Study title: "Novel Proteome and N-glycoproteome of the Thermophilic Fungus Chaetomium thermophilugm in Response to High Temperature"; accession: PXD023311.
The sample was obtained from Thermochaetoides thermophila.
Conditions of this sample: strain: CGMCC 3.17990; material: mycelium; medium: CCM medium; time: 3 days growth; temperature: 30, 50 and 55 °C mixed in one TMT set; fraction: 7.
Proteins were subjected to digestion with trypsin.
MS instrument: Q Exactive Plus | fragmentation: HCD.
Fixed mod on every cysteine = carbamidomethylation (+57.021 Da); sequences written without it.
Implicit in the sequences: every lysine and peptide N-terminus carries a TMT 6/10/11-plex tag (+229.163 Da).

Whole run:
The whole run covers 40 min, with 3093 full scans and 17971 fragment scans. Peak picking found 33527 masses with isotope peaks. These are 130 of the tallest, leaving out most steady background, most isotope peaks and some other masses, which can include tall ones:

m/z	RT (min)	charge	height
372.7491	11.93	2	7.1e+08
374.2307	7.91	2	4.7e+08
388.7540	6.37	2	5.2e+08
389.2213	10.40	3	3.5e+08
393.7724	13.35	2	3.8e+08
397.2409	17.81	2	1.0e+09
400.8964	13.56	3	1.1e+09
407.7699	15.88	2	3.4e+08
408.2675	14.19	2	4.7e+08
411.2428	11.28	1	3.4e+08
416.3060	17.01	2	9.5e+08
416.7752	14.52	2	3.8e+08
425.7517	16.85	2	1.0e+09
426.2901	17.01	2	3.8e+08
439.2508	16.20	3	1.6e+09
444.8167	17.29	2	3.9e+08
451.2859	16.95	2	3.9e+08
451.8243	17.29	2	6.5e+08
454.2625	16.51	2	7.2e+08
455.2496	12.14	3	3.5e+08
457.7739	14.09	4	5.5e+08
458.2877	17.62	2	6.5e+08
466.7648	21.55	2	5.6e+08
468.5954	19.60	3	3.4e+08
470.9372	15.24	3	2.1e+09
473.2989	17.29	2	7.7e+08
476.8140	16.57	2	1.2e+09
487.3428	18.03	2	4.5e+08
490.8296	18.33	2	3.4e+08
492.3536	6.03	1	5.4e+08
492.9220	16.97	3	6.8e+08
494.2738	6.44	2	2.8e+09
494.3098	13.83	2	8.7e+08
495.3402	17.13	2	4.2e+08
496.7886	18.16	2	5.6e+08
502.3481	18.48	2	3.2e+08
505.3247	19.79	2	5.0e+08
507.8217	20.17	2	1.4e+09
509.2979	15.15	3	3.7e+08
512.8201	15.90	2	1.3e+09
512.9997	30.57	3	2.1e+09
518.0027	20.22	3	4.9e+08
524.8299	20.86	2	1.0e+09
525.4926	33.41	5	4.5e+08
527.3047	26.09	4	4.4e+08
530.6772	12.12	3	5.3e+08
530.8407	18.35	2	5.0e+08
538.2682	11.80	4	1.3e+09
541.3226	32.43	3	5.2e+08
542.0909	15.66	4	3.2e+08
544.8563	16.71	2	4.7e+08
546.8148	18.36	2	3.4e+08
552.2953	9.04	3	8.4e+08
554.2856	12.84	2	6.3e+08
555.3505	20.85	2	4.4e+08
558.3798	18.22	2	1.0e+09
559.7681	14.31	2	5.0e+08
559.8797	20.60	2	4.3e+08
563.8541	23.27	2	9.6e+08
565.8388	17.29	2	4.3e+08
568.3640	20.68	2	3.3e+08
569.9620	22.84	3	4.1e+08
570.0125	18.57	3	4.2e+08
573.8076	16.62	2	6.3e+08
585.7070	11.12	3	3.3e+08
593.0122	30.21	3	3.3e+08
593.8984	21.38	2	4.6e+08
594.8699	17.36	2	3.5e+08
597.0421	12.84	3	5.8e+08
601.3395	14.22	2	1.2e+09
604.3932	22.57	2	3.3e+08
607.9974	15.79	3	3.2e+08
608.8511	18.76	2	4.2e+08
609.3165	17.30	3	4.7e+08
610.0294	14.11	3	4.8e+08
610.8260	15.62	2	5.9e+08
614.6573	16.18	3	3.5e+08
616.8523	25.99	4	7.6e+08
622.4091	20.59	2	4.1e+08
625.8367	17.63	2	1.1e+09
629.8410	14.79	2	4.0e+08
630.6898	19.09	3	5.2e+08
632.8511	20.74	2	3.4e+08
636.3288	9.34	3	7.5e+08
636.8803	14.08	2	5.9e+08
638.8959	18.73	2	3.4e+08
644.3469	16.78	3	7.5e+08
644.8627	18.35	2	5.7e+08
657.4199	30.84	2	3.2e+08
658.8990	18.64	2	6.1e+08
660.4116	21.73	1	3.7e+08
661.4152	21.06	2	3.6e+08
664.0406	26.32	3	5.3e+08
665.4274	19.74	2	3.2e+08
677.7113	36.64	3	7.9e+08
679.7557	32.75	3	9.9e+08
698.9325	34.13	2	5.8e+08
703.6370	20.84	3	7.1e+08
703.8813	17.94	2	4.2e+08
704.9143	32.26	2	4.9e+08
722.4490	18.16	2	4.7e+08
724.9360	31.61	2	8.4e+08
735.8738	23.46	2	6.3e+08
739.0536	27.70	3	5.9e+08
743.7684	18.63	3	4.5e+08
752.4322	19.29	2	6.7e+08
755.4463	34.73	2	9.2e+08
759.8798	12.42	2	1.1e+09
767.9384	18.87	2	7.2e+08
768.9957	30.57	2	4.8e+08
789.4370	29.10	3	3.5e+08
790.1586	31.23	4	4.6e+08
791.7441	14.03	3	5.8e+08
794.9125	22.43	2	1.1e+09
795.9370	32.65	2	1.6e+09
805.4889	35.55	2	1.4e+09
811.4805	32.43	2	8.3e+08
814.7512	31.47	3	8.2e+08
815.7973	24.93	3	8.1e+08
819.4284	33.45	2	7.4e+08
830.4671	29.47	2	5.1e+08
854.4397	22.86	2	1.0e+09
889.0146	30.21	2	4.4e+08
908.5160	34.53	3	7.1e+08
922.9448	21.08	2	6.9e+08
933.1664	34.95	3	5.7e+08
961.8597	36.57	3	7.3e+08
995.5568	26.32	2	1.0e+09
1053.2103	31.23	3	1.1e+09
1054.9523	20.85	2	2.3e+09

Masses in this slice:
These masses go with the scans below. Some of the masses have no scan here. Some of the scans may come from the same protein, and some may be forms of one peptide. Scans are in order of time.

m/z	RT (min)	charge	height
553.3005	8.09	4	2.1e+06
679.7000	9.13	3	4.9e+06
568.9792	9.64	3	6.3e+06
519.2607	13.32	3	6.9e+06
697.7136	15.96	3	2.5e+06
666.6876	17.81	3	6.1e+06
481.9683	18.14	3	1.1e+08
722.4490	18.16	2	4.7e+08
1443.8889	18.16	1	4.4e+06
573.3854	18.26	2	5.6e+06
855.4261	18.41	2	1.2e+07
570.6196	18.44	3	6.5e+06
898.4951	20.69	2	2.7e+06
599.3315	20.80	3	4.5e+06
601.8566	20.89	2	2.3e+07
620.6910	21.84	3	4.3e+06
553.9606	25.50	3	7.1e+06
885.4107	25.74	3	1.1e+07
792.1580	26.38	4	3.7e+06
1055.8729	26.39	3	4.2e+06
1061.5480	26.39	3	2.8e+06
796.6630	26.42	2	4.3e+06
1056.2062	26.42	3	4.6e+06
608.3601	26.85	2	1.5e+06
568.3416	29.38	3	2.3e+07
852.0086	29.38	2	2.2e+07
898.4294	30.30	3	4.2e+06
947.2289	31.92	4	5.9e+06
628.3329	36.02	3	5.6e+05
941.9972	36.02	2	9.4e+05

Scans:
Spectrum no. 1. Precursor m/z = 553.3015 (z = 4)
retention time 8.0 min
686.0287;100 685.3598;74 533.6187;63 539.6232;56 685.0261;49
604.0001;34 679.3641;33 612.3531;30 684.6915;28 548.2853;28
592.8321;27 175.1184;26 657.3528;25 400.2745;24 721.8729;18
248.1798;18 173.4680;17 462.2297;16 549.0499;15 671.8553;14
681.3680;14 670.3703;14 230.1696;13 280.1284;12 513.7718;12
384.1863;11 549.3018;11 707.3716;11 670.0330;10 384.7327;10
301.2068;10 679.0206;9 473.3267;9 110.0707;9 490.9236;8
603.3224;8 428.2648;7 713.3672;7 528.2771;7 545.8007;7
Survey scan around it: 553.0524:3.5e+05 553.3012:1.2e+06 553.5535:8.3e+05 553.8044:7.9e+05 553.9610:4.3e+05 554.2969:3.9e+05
Proposed peptides: {"AVPDREEGGQSPKPER": "secure"}
Peak annotations: y1 = 175.12; y5 2+ = 428.26; y9 2+ = 592.83; y10 2+ = 657.35; y11 2+ = 721.87; y12 3+ = 533.62; b1 = 301.21; b2 = 400.27; b4 = 612.35; b5 2+ = 384.73; b7 2+ = 513.77; b13 3+ = 604.00; b15 3+ = 679.36; y3-NH3 = 384.19; y11-NH3 2+ = 713.37; parent-NH3 4+ = 549.05; tag ion = 230.17; parent-NH3 4+ isotope = 549.30

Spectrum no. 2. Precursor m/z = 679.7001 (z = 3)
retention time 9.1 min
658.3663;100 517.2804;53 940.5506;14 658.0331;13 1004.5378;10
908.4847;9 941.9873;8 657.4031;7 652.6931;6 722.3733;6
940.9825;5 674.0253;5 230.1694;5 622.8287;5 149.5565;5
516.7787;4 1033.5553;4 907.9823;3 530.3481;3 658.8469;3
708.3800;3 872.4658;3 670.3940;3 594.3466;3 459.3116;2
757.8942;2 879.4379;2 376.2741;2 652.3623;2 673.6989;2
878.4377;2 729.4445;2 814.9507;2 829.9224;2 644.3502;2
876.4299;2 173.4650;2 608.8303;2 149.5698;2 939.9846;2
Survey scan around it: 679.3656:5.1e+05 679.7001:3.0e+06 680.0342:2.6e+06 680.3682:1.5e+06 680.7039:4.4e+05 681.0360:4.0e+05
Proposed peptides: {"DESKDPNAQAM[+15.9949]K": "probable"}
Peak annotations: y1 = 376.27; y3 = 594.35; y7 = 1004.54; b5 = 1033.56; b5 2+ = 517.28; b7 2+ = 622.83; b9 2+ = 722.37; b10 2+ = 757.89; y2-CH4SO = 459.31; y3-CH4SO = 530.35; y5-CH4SO = 729.44; parent-CH4SO 3+ = 658.37; parent-H2O 3+ = 673.70; parent-NH3 3+ = 674.03; tag ion = 230.17

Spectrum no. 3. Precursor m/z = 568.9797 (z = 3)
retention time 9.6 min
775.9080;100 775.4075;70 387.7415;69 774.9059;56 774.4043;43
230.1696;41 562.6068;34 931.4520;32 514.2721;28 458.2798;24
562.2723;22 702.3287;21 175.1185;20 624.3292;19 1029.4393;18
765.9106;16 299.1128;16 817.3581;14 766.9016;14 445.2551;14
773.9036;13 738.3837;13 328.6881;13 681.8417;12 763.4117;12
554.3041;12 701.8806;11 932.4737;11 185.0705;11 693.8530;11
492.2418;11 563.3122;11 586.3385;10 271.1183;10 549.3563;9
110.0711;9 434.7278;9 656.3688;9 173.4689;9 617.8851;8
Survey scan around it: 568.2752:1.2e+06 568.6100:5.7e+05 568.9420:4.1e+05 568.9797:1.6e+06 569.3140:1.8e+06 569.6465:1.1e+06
Proposed peptides: {"LDQTEDNKQR": "secure"}
Peak annotations: y1 = 175.12; y4 2+ = 387.74; y5 2+ = 445.26; y8 2+ = 624.33; y9 2+ = 681.84; b2 = 458.28; b3 = 586.34; b6 = 931.45; b8 2+ = 701.88; b9 2+ = 765.91; tag ion = 230.17

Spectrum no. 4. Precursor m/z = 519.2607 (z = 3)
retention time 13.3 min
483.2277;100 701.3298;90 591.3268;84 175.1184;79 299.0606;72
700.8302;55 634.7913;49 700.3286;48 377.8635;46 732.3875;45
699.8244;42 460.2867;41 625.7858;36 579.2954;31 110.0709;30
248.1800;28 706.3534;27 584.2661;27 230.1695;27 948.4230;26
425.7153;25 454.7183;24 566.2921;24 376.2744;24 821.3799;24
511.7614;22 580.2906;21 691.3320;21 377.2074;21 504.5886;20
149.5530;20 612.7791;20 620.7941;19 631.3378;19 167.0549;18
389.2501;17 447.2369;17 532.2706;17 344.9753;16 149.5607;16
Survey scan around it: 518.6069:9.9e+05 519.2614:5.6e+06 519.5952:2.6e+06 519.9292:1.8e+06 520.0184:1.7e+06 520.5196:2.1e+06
Proposed peptides: {"YGERDDMATLR": "secure"}
Peak annotations: y1 = 175.12; y3 = 389.25; y4 = 460.29; y5 = 591.33; y6 = 706.35; y7 = 821.38; b3 = 579.30; b5 2+ = 425.72; b6 2+ = 483.23; b8 2+ = 584.27; b9 2+ = 634.79; b10 2+ = 691.33; b6-NH3 = 948.42; b9-H2O 2+ = 625.79; tag ion = 230.17

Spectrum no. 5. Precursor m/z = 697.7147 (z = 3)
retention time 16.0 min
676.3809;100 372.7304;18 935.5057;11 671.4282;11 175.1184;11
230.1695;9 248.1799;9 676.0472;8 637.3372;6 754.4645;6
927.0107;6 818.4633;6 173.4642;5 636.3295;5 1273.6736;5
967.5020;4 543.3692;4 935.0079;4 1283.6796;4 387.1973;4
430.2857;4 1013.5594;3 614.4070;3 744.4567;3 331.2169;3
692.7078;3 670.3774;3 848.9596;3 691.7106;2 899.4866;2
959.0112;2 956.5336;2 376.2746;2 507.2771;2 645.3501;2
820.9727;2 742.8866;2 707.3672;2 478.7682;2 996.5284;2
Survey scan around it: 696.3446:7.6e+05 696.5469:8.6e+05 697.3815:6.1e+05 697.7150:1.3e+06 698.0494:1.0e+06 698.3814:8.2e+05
Proposed peptides: {"TVLAGM[+15.9949]PYGPDKPDR": "secure"}
Peak annotations: y1 = 175.12; y3 = 387.20; y4 = 744.46; y4 2+ = 372.73; y6 = 956.53; y6 2+ = 478.77; y7 = 1013.56; y7 2+ = 507.28; y9 = 1273.67; y9 2+ = 637.34; b1 = 331.22; b2 = 430.29; b3 = 543.37; b4 = 614.41; b5 = 671.43; b6 = 818.46; b14 2+ = 959.01; y7-NH3 = 996.53; b6-CH4SO = 754.46; b11-CH4SO = 1283.68; parent-CH4SO 3+ = 676.38; parent-H2O 3+ = 691.71; tag ion = 230.17

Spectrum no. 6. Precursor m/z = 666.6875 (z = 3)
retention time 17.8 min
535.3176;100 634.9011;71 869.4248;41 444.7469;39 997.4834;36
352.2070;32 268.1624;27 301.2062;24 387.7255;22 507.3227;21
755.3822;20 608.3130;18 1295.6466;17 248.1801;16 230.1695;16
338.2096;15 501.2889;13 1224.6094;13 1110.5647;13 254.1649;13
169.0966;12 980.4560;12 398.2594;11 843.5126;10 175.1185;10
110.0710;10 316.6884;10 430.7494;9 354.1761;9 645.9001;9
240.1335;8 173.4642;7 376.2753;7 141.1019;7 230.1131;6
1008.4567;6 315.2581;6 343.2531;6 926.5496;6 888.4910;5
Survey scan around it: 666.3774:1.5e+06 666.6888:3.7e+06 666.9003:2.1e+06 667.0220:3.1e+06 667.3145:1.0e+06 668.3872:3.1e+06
Proposed peptides: {"APHPAANLQNFYAAQR": "secure"}
Peak annotations: y1 = 175.12; y5 = 608.31; y6 = 755.38; y7 = 869.42; y8 = 997.48; y9 = 1110.56; y10 = 1224.61; y11 = 1295.65; b1 = 301.21; b2 = 398.26; b3 = 535.32; b3 2+ = 268.16; b4 2+ = 316.69; b5 2+ = 352.21; b6 2+ = 387.73; b7 = 888.49; b7 2+ = 444.75; b8 2+ = 501.29; y8-NH3 = 980.46; a3 = 507.32; int PA-CO = 141.10; int PA = 169.10; int PAA = 240.13; int PAAN = 354.18; imm(H) = 110.07; tag ion = 230.17

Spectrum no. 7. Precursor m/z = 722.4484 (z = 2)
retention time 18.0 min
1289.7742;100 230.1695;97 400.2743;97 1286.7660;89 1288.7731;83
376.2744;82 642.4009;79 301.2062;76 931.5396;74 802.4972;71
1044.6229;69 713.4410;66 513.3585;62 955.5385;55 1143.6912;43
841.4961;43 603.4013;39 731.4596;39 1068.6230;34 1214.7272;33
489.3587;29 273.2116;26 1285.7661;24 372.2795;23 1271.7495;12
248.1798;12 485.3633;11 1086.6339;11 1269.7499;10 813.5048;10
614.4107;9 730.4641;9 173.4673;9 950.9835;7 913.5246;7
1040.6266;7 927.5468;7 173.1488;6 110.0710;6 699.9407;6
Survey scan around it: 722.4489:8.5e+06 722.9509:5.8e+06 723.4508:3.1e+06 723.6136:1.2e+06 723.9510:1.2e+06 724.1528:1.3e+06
Proposed peptides: {"AVIEAQNIK": "secure"}
Peak annotations: y1 = 376.27; y2 = 489.36; y3 = 603.40; y4 = 731.46; y5 = 802.50; y6 = 931.54; y7 = 1044.62; y8 = 1143.69; b1 = 301.21; b2 = 400.27; b3 = 513.36; b4 = 642.40; b5 = 713.44; b6 = 841.50; b7 = 955.54; b8 = 1068.62; y6-H2O = 913.52; a1 = 273.21; a2 = 372.28; a3 = 485.36; a4 = 614.41; a6 = 813.50; a7 = 927.55; a8 = 1040.63; tag ion = 230.17

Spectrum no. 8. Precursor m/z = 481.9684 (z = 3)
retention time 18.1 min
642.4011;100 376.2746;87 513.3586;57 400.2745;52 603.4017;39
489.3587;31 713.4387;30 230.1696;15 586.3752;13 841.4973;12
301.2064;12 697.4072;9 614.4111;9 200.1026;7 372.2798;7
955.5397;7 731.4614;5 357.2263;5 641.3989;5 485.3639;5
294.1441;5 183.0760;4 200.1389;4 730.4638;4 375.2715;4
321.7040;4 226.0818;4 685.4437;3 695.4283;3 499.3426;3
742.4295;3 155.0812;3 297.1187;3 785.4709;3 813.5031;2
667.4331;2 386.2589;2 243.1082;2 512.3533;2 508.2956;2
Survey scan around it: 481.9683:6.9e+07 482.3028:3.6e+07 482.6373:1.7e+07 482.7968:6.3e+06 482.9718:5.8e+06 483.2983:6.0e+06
Same neutral mass as scan 7, in a different charge state and at about the same time. Shared peaks include that scan's b4, b5, b6, b7, y1, y2, y3 and y4.
Proposed peptides: {"AVIEAQNIK": "secure"}
Peak annotations: y1 = 376.27; y2 = 489.36; y3 = 603.40; y4 = 731.46; b1 = 301.21; b2 = 400.27; b3 = 513.36; b4 = 642.40; b5 = 713.44; b6 = 841.50; b7 = 955.54; y3-NH3 = 586.38; y5-NH3 = 785.47; b5-H2O = 695.43; a2 = 372.28; a3 = 485.36; a5 = 685.44; a6 = 813.50; int AQ = 200.10; int QN = 243.11; tag ion = 230.17

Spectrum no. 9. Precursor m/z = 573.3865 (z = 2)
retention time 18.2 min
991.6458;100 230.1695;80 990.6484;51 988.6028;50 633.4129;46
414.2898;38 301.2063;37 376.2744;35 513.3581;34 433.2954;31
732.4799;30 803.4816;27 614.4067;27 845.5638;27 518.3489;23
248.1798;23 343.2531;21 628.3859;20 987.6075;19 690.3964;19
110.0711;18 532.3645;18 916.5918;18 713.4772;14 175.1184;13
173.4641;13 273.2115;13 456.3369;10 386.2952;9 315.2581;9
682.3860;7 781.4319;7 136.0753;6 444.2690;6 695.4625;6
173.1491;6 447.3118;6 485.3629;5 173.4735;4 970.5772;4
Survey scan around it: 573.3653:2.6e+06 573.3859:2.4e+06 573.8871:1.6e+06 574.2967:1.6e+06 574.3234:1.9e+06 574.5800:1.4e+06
Proposed peptides: {"ALVTVGK": "secure"}
Peak annotations: y1 = 376.27; y2 = 433.30; y3 = 532.36; y4 = 633.41; y5 = 732.48; y6 = 845.56; b1 = 301.21; b2 = 414.29; b3 = 513.36; b4 = 614.41; b5 = 713.48; b5-H2O = 695.46; a1 = 273.21; a2 = 386.30; a3 = 485.36; tag ion = 230.17

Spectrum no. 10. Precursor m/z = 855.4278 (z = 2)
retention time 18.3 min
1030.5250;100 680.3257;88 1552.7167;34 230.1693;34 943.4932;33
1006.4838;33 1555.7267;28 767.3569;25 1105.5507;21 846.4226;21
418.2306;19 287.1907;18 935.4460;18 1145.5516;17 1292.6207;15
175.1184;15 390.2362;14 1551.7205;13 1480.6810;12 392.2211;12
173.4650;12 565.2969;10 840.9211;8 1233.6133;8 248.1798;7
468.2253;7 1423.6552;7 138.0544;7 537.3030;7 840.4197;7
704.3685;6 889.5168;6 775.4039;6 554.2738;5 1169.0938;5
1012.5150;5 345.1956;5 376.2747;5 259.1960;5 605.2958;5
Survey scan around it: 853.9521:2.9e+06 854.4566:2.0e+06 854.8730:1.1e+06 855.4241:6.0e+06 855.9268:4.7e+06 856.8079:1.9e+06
Proposed peptides: {"GMFDSPAAVQQSSR": "secure"}
Peak annotations: y1 = 175.12; y5 = 605.30; y6 = 704.37; y7 = 775.40; y9 = 943.49; y10 = 1030.53; y11 = 1145.55; y12 = 1292.62; y13 = 1423.66; b1 = 287.19; b2 = 418.23; b3 = 565.30; b4 = 680.33; b5 = 767.36; b7 = 935.45; b8 = 1006.48; b9 = 1105.55; b10 = 1233.61; y10-H2O = 1012.52; a1 = 259.20; a2 = 390.24; a3 = 537.30; parent-H2O 2+ = 846.42; tag ion = 230.17

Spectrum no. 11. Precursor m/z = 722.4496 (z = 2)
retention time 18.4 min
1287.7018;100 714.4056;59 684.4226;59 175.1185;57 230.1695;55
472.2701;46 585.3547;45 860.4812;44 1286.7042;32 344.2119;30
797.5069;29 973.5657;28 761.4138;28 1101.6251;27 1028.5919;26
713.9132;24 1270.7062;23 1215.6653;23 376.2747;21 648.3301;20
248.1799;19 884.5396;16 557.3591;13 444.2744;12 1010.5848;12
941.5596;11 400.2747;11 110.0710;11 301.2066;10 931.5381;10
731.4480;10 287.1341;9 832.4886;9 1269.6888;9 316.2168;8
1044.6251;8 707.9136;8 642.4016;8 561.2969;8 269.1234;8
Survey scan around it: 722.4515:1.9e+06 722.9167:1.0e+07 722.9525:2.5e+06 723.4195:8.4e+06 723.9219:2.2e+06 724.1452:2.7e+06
The same neutral mass as scan 8, in a different charge state and at about the same time. The peaks in common include scan 8's b1, b2, b4 and y1.
Proposed peptides: {"AVIEAQNIK": "probable"}
Peak annotations: y1 = 376.27; y6 = 931.54; y7 = 1044.63; b1 = 301.21; b2 = 400.27; b4 = 642.40; tag ion = 230.17

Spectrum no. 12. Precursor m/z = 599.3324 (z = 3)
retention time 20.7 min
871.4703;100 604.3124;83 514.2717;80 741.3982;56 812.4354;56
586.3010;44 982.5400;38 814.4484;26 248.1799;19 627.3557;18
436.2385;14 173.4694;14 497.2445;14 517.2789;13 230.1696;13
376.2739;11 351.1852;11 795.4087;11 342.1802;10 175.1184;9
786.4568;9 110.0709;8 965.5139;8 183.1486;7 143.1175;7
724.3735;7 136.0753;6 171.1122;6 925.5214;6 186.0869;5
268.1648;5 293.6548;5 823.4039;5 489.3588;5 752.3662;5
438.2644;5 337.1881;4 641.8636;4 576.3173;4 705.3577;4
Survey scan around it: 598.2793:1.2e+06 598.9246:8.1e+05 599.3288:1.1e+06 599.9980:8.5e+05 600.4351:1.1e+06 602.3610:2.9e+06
Proposed peptides: {"ESASPIGIANLPNQR": "secure"}
Peak annotations: y1 = 175.12; y4 = 514.27; y5 = 627.36; y6 = 741.40; y7 = 812.44; y8 = 925.52; y9 = 982.54; b3 = 517.28; b4 = 604.31; b6 = 814.45; b7 = 871.47; y4-NH3 = 497.24; y6-NH3 = 724.37; y7-NH3 = 795.41; y9-NH3 = 965.51; b4-H2O = 586.30; a4 = 576.32; a6 = 786.46; int IG-CO = 143.12; int IG = 171.11; int AN = 186.09; int PIG = 268.16; tag ion = 230.17

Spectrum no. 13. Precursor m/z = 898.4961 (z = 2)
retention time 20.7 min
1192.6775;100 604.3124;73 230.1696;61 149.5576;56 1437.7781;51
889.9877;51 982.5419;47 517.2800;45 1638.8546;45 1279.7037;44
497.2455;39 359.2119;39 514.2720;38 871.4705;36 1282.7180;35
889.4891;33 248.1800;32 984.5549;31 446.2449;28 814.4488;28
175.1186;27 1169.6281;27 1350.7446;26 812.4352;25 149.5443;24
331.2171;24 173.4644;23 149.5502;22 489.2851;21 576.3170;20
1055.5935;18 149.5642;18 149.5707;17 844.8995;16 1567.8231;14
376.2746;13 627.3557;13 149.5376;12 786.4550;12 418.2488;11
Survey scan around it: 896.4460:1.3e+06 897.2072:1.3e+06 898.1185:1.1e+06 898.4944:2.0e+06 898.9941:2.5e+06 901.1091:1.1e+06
Same neutral mass as scan 12, at another charge and at about the same time. Recurring here: scan 12's b4, b6, b7, y1, y4, y5, y7 and y9.
Proposed peptides: {"ESASPIGIANLPNQR": "secure"}
Peak annotations: y1 = 175.12; y4 = 514.27; y5 = 627.36; y7 = 812.44; y9 = 982.54; y11 = 1192.68; y12 = 1279.70; y13 = 1350.74; y14 = 1437.78; b1 = 359.21; b2 = 446.24; b3 = 517.28; b4 = 604.31; b6 = 814.45; b7 = 871.47; b8 = 984.55; b9 = 1055.59; b10 = 1169.63; b11 = 1282.72; y4-NH3 = 497.25; a1 = 331.22; a2 = 418.25; a3 = 489.29; a4 = 576.32; a6 = 786.46; parent-H2O 2+ = 889.49; parent-NH3 2+ = 889.99; tag ion = 230.17

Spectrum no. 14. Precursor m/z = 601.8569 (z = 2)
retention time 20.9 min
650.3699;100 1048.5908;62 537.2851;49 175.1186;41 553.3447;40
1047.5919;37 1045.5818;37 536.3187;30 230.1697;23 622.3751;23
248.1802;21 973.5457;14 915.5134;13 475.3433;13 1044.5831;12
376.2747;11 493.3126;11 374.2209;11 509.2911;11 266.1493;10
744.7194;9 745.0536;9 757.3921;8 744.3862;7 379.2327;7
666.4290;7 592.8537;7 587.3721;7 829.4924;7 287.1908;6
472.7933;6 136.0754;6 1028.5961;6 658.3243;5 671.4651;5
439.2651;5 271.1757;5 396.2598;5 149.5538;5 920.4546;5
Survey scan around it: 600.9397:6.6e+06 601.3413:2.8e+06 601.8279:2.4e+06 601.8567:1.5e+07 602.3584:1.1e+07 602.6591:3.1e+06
Proposed peptides: {"GSYIPPALR": "secure"}
Peak annotations: y1 = 175.12; y5 = 553.34; y6 = 666.43; y7 = 829.49; b1 = 287.19; b2 = 374.22; b3 = 537.29; b4 = 650.37; b7 = 915.51; b8 = 1028.60; y2-NH3 = 271.18; y4-NH3 = 439.27; y5-NH3 = 536.32; a3 = 509.29; a4 = 622.38; parent-H2O 2+ = 592.85; int PPA = 266.15; int IPPA = 379.23; imm(Y) = 136.08; tag ion = 230.17

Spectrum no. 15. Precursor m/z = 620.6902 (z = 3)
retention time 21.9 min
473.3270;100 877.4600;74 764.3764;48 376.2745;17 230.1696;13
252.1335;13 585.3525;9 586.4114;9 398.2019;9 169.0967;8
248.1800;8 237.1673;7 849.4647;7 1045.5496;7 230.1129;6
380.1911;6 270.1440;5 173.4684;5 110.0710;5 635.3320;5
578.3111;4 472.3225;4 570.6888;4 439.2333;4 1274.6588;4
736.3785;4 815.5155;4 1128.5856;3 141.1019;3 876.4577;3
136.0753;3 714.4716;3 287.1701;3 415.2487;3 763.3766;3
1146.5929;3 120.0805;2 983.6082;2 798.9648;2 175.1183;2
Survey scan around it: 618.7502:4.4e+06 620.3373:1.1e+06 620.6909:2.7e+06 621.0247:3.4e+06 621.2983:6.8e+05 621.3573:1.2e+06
Proposed peptides: {"NAYGELPATQIPK": "secure"}
Peak annotations: y1 = 376.27; y2 = 473.33; y2 2+ = 237.17; y3 = 586.41; y4 = 714.47; y5 = 815.52; y7 = 983.61; b2 = 415.25; b3 = 578.31; b4 = 635.33; b5 = 764.38; b6 = 877.46; b8 = 1045.55; b9 = 1146.59; b10 = 1274.66; b9-H2O = 1128.59; a5 = 736.38; a6 = 849.46; int PA-CO = 141.10; int PA = 169.10; int TQ = 230.11; int PAT-H2O = 252.13; int PAT = 270.14; int PATQ = 398.20; imm(Y) = 136.08; tag ion = 230.17

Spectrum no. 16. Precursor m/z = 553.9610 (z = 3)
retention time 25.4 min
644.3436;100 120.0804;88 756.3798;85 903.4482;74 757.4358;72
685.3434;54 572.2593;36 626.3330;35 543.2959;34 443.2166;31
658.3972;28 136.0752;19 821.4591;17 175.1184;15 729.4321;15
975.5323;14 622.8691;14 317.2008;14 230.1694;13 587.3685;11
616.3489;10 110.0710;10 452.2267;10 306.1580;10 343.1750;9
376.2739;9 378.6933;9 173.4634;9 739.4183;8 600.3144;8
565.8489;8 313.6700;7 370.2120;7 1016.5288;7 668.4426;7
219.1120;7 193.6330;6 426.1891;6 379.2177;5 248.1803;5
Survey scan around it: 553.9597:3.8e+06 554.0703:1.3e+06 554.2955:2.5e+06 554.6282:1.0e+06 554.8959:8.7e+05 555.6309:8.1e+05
Proposed peptides: {"SPETLFALEHMR": "secure"}
Peak annotations: y1 = 175.12; y2 = 306.16; y3 = 443.22; y4 = 572.26; y5 = 685.34; y5 2+ = 343.18; y6 = 756.38; y6 2+ = 378.69; y7 = 903.45; y7 2+ = 452.23; y8 = 1016.53; b1 = 317.20; b3 = 543.30; b4 = 644.34; b7 = 975.53; y3-NH3 = 426.19; b4-H2O = 626.33; b5-H2O = 739.42; a4 = 616.35; int FA = 219.11; imm(H) = 110.07; imm(F) = 120.08; tag ion = 230.17

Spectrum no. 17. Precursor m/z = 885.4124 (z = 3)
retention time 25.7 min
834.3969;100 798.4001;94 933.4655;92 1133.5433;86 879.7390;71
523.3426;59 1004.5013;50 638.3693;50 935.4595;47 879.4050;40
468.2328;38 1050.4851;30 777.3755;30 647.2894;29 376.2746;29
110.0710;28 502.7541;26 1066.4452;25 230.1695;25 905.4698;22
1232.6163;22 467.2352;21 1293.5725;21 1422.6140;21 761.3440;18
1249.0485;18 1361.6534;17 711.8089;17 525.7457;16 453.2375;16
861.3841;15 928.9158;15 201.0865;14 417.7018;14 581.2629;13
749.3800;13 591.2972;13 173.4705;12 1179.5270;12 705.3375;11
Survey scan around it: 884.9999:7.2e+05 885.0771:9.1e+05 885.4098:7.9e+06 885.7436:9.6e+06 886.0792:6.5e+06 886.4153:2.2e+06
Proposed peptides: {"Q[-17.0265]YSWGVAEVENEDHCDFK": "favoured"}
Peak annotations: y1 = 376.27; y2 = 523.34; y3 = 638.37; y4 = 798.40; y5 = 935.46; y5 2+ = 468.23; y6 = 1050.49; y6 2+ = 525.75; y7 = 1179.53; y8 = 1293.57; y8 2+ = 647.29; y9 = 1422.61; y9 2+ = 711.81; y10 2+ = 761.34; y12 2+ = 861.38; b3 = 591.30; b4 = 777.38; b5 = 834.40; b6 = 933.47; b7 = 1004.50; b8 = 1133.54; b9 = 1232.62; b10 = 1361.65; b14 2+ = 928.92; b16 2+ = 1066.45; y7-H2O 2+ = 581.26; a4 = 749.38; a6 = 905.47; parent-H2O 3+ = 879.41; parent-NH3 3+ = 879.74; int AE = 201.09; imm(H) = 110.07; tag ion = 230.17

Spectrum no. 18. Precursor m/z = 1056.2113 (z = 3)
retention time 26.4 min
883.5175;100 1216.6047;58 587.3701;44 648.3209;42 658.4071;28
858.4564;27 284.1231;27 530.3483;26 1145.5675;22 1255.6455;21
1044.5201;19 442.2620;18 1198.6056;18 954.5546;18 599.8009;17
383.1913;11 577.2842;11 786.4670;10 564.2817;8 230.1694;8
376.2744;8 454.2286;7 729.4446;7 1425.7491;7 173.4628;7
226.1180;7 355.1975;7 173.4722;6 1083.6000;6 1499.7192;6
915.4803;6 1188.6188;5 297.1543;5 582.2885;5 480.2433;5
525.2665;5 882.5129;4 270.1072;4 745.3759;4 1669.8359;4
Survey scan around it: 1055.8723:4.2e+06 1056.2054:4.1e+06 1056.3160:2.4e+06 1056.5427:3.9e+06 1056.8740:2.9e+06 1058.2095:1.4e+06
Proposed peptides: {"DTMAPIGETAPADVAAGLGDEAPGAAGPGK picked at isotope +1": "secure"}
Peak annotations: y1 = 376.27; y3 = 530.35; y4 = 587.37; y5 = 658.41; y6 = 729.44; y7 = 786.47; y8 = 883.52; y8 2+ = 442.26; y9 = 954.55; y10 = 1083.60; y12 = 1255.65; y14 = 1425.75; b3 = 577.28; b4 = 648.32; b5 = 745.38; b6 = 858.46; b7 = 915.48; b8 = 1044.52; b9 = 1145.57; b10 = 1216.60; b13 = 1499.72; b15 = 1669.84; int APG = 226.12; int PAD = 284.12; int APGA = 297.15; int PADV = 383.19; int PADVA = 454.23; int PADVAA = 525.27; tag ion = 230.17

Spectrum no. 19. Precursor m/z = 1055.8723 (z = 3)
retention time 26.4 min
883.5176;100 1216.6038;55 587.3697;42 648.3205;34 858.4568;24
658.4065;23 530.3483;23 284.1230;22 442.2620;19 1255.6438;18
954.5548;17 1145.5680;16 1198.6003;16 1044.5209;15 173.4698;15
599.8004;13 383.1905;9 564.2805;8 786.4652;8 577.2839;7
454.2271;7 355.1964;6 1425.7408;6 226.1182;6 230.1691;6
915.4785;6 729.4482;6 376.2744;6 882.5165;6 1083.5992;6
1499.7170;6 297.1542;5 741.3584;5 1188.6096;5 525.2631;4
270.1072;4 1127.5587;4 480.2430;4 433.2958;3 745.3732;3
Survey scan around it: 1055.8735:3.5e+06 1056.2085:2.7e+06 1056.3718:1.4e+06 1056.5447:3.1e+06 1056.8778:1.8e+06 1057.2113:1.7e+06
Proposed peptides: {"DTMAPIGETAPADVAAGLGDEAPGAAGPGK": "secure"}
Peak annotations: y1 = 376.27; y2 = 433.30; y3 = 530.35; y4 = 587.37; y5 = 658.41; y6 = 729.45; y7 = 786.47; y8 = 883.52; y8 2+ = 442.26; y9 = 954.55; y10 = 1083.60; y12 = 1255.64; y14 = 1425.74; b3 = 577.28; b4 = 648.32; b5 = 745.37; b6 = 858.46; b7 = 915.48; b8 = 1044.52; b9 = 1145.57; b10 = 1216.60; b13 = 1499.72; b9-H2O = 1127.56; b10-H2O = 1198.60; a10 = 1188.61; int APG = 226.12; int PAD = 284.12; int APGA = 297.15; int PADV = 383.19; int PADVA = 454.23; int PADVAA = 525.26; tag ion = 230.17

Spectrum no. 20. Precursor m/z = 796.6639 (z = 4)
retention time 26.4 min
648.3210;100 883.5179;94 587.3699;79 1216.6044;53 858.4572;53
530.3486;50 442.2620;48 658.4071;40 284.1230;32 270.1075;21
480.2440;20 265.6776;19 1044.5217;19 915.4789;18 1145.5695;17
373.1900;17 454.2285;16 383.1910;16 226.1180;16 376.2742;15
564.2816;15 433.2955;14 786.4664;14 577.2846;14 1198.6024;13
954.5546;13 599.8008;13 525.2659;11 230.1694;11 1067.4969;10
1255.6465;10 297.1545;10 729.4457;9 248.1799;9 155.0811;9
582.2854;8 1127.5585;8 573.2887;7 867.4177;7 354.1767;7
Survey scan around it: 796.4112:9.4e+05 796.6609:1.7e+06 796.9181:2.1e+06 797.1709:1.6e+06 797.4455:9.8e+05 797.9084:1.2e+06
Proposed peptides: {"DTMAPIGETAP[+15.9949]ADVAAGLGDEAPGAAGPGK picked at isotope +2": "probable"}
Peak annotations: y1 = 376.27; y2 = 433.30; y3 = 530.35; y3 2+ = 265.68; y4 = 587.37; y5 = 658.41; y6 = 729.45; y7 = 786.47; y8 = 883.52; y8 2+ = 442.26; y9 = 954.55; y12 = 1255.65; b3 = 577.28; b4 = 648.32; b6 = 858.46; b7 = 915.48; b8 = 1044.52; b9 = 1145.57; b10 = 1216.60; b9-H2O = 1127.56; b10-H2O = 1198.60; int PG = 155.08; int APG = 226.12; int APGA = 297.15; int PGAAG = 354.18; tag ion = 230.17

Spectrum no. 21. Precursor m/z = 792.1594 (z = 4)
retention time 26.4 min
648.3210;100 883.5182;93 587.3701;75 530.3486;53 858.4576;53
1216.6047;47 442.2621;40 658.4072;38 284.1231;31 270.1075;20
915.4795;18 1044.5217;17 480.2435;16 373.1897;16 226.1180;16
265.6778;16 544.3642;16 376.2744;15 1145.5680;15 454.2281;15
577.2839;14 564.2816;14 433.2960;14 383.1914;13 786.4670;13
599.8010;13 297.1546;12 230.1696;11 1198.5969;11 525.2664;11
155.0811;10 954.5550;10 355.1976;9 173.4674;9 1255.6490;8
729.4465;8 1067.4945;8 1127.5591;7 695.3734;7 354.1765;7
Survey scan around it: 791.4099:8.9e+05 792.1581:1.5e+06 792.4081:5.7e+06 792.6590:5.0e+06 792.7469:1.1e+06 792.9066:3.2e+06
Same neutral mass as scan 19, at another charge and at about the same time. Shared peaks include scan 19's y4, y5, y6, y7, y8, y8 2+, y9 and y12.
Proposed peptides: {"DTMAPIGETAPADVAAGLGDEAPGAAGPGK": "secure"}
Peak annotations: y1 = 376.27; y2 = 433.30; y3 = 530.35; y3 2+ = 265.68; y4 = 587.37; y5 = 658.41; y6 = 729.45; y7 = 786.47; y8 = 883.52; y8 2+ = 442.26; y9 = 954.56; y12 = 1255.65; b3 = 577.28; b4 = 648.32; b6 = 858.46; b7 = 915.48; b8 = 1044.52; b9 = 1145.57; b10 = 1216.60; b9-H2O = 1127.56; b10-H2O = 1198.60; int PG = 155.08; int APG = 226.12; int PAD = 284.12; int APGA = 297.15; int PGAAG = 354.18; int PADV = 383.19; int PADVA = 454.23; int PADVAA = 525.27; tag ion = 230.17

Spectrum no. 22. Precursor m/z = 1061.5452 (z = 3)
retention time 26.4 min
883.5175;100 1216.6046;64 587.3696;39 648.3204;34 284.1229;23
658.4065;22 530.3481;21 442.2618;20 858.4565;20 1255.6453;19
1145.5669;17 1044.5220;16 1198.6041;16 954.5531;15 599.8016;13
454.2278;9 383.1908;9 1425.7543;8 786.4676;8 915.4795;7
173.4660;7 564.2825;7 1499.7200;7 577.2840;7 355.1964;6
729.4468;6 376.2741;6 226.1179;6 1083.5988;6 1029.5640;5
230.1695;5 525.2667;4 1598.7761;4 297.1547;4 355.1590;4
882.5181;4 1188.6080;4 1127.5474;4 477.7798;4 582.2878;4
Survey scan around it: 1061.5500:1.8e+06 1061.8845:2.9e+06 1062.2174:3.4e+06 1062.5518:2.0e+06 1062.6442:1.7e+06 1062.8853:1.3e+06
Proposed peptides: {"DTMAPIGETAP[+15.9949]ADVAAGLGDEAPGAAGPGK picked at isotope +1": "secure"}
Peak annotations: y1 = 376.27; y3 = 530.35; y4 = 587.37; y5 = 658.41; y6 = 729.45; y7 = 786.47; y8 = 883.52; y8 2+ = 442.26; y9 = 954.55; y9 2+ = 477.78; y10 = 1083.60; y12 = 1255.65; y14 = 1425.75; b3 = 577.28; b4 = 648.32; b6 = 858.46; b7 = 915.48; b8 = 1044.52; b9 = 1145.57; b10 = 1216.60; b9-H2O = 1127.55; a10 = 1188.61; int APG = 226.12; int APGA = 297.15; int EAPG = 355.16; tag ion = 230.17

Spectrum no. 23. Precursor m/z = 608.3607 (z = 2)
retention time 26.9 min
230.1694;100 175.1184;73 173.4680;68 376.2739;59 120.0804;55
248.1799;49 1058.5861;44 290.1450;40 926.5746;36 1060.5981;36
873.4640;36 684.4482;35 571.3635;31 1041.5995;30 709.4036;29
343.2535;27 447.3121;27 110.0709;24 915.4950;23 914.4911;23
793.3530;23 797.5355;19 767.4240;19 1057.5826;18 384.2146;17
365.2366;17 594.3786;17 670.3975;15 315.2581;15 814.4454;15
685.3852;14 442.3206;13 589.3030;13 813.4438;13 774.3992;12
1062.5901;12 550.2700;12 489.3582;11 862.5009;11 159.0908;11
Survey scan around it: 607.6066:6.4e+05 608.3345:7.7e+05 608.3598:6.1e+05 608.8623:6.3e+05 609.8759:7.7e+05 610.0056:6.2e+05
Proposed peptides: {"IVEIIEDR": "secure"}
Peak annotations: y1 = 175.12; y2 = 290.15; y6 = 774.40; y7 = 873.46; b1 = 343.25; b2 = 442.32; b3 = 571.36; b4 = 684.45; b5 = 797.54; b6 = 926.57; b7 = 1041.60; a1 = 315.26; tag ion = 230.17

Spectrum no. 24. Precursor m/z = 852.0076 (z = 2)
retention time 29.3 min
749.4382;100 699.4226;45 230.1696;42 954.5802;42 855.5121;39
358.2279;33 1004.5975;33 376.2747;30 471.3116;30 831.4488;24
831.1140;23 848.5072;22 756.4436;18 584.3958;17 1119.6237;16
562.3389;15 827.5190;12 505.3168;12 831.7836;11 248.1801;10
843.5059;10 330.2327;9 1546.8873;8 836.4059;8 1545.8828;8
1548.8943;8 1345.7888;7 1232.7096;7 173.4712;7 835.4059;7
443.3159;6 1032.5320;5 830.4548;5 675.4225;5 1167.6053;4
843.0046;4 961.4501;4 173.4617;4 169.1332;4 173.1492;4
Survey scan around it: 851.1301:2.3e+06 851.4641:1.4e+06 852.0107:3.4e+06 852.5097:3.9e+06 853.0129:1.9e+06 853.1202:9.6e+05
Proposed peptides: {"QLIN[+0.9840]GVVPFEK": "secure"}
Peak annotations: y1 = 376.27; y2 = 505.32; y4 = 749.44; y5 = 848.51; y7 = 1004.60; y8 = 1119.62; y9 = 1232.71; y10 = 1345.79; b1 = 358.23; b2 = 471.31; b3 = 584.40; b4 = 699.42; b5 = 756.44; b6 = 855.51; b7 = 954.58; a1 = 330.23; a2 = 443.32; a6 = 827.52; parent-H2O 2+ = 843.00; tag ion = 230.17

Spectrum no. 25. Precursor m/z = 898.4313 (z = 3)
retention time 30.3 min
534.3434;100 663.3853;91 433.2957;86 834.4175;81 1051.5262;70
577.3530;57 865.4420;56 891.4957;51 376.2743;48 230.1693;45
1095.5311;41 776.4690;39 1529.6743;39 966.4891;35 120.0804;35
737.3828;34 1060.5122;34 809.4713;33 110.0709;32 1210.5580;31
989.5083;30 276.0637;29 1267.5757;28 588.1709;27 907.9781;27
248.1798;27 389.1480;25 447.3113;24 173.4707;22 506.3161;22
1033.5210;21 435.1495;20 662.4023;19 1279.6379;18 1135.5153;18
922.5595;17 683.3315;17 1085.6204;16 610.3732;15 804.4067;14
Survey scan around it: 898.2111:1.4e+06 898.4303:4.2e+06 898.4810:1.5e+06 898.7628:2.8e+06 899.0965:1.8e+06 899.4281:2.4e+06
Proposed peptides: {"YLACQTEDGFDICDLETGK": "secure"}
Peak annotations: y1 = 376.27; y2 = 433.30; y3 = 534.34; y4 = 663.39; y5 = 776.47; y6 = 891.50; y7 = 1051.53; y9 = 1279.64; b2 = 506.32; b3 = 577.35; b4 = 737.38; b5 = 865.44; b6 = 966.49; b7 = 1095.53; b8 = 1210.56; b9 = 1267.58; b11 = 1529.67; y7-H2O = 1033.52; int CD = 276.06; int DIC = 389.15; int DGFD = 435.15; imm(F) = 120.08; tag ion = 230.17

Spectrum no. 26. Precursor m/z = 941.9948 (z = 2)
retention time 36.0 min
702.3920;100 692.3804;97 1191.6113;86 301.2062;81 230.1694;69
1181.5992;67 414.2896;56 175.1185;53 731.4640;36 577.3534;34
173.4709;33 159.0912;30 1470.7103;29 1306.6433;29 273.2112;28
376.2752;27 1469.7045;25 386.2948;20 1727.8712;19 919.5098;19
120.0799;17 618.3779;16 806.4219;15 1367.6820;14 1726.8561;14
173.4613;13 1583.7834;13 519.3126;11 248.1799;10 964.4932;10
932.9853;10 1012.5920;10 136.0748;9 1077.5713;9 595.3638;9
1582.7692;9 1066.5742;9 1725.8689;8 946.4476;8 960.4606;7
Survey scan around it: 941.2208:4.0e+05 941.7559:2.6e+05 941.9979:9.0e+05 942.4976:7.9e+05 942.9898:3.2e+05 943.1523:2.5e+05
Proposed peptides: {"AIYN[+0.9840]NLFDWIVER": "secure"}
Peak annotations: y1 = 175.12; y5 = 702.39; y7 = 964.49; y8 = 1077.57; y9 = 1191.61; y10 = 1306.64; y11 = 1469.70; b1 = 301.21; b2 = 414.29; b3 = 577.35; b4 = 692.38; b5 = 806.42; b6 = 919.51; b7 = 1066.57; b8 = 1181.60; b9 = 1367.68; a1 = 273.21; a2 = 386.29; parent-H2O 2+ = 932.99; imm(F) = 120.08; imm(Y) = 136.07; imm(W) = 159.09; tag ion = 230.17; y11 isotope = 1470.71

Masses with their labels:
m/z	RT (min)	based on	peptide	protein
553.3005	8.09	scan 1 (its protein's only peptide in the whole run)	AVPDREEGGQSPKPER	Uncharacterized protein (G0S941) (rests on one peptide)
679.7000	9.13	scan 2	DESKDPNAQAM[+15.9949]K	TIF35
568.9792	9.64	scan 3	LDQTEDNKQR	Membrane protein (Ptm1)-like protein (G0SFH1)
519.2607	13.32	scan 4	YGERDDMATLR	TIF35
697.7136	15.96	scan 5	TVLAGM[+15.9949]PYGPDKPDR	Uncharacterized protein (G0RYE4)
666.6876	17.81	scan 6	APHPAANLQNFYAAQR	Uncharacterized protein (G0RYE4)
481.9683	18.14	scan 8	AVIEAQNIK	Putative GTP binding protein (G0SF92)
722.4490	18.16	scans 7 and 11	AVIEAQNIK	Putative GTP binding protein (G0SF92)
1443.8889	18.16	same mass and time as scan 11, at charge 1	AVIEAQNIK	Putative GTP binding protein (G0SF92)
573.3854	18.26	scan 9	ALVTVGK	Uncharacterized protein (G0SB98)
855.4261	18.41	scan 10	GMFDSPAAVQQSSR	Uncharacterized protein (G0RYE4)
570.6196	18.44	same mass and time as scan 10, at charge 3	GMFDSPAAVQQSSR	Uncharacterized protein (G0RYE4)
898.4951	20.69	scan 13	ESASPIGIANLPNQR	Putative GTP binding protein (G0SF92)
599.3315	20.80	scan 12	ESASPIGIANLPNQR	Putative GTP binding protein (G0SF92)
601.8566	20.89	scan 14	GSYIPPALR	TIF35
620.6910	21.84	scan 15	NAYGELPATQIPK	Membrane protein (Ptm1)-like protein (G0SFH1)
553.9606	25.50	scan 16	SPETLFALEHMR	Myosin-1 (G0SCX1)
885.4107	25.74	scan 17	Q[-17.0265]YSWGVAEVENEDHCDFK (uncertain)	Putative GTP binding protein (G0SF92), if the peptide is right
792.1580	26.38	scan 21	DTMAPIGETAPADVAAGLGDEAPGAAGPGK	TIF35
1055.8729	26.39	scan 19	DTMAPIGETAPADVAAGLGDEAPGAAGPGK	TIF35
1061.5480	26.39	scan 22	DTMAPIGETAP[+15.9949]ADVAAGLGDEAPGAAGPGK picked at isotope +1	TIF35
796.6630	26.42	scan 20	DTMAPIGETAP[+15.9949]ADVAAGLGDEAPGAAGPGK picked at isotope +2	TIF35
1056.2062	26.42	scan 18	DTMAPIGETAPADVAAGLGDEAPGAAGPGK picked at isotope +1	TIF35
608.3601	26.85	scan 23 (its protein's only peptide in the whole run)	IVEIIEDR	P-type Cu(+) transporter (G0SD65) (rests on one peptide)
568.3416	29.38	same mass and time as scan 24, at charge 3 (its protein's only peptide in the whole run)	QLIN[+0.9840]GVVPFEK	L-arabinitol 4-dehydrogenase (G0SHY8) (rests on one peptide)
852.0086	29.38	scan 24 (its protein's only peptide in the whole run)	QLIN[+0.9840]GVVPFEK	L-arabinitol 4-dehydrogenase (G0SHY8) (rests on one peptide)
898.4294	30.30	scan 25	YLACQTEDGFDICDLETGK	Uncharacterized protein (G0SB98)
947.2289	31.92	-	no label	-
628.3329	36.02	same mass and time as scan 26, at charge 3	AIYN[+0.9840]NLFDWIVER	Myosin-1 (G0SCX1)
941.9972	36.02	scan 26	AIYN[+0.9840]NLFDWIVER	Myosin-1 (G0SCX1)

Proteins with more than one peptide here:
- Scans 2, 4, 14, 18, 19, 20, 21 and 22: 4 peptides of Eukaryotic translation initiation factor 3 subunit G (TIF35, G0S5V8, Chaetomium thermophilum). These scans cover residues 112-123, 149-178, 180-188 and 202-212 of its 289 residues.
- Scans 3 and 15: 2 peptides of Membrane protein (Ptm1)-like protein (CTHT_0070800, G0SFH1, Chaetomium thermophilum). These scans cover residues 25-34 and 172-184 of its 567 residues.
- Scans 5, 6 and 10: 3 peptides of Uncharacterized protein (CTHT_0006400, G0RYE4, Chaetomium thermophilum). These scans cover residues 108-123, 163-177 and 293-306 of its 424 residues.
- Scans 7, 8, 11, 12 and 13: 2 peptides of Putative GTP binding protein (CTHT_0061230, G0SF92, Chaetomium thermophilum). These scans cover residues 7-21 and 196-204 of its 385 residues. Scan 17 may belong here too.
- Scans 9 and 25: 2 peptides of Uncharacterized protein (CTHT_0049450, G0SB98, Chaetomium thermophilum). These scans cover residues 2643-2649 and 2729-2747 of its 2788 residues.
- Scans 16 and 26: 2 peptides of Myosin-1 (CTHT_0058670, G0SCX1, Chaetomium thermophilum). These scans cover residues 380-392 and 704-715 of its 1214 residues.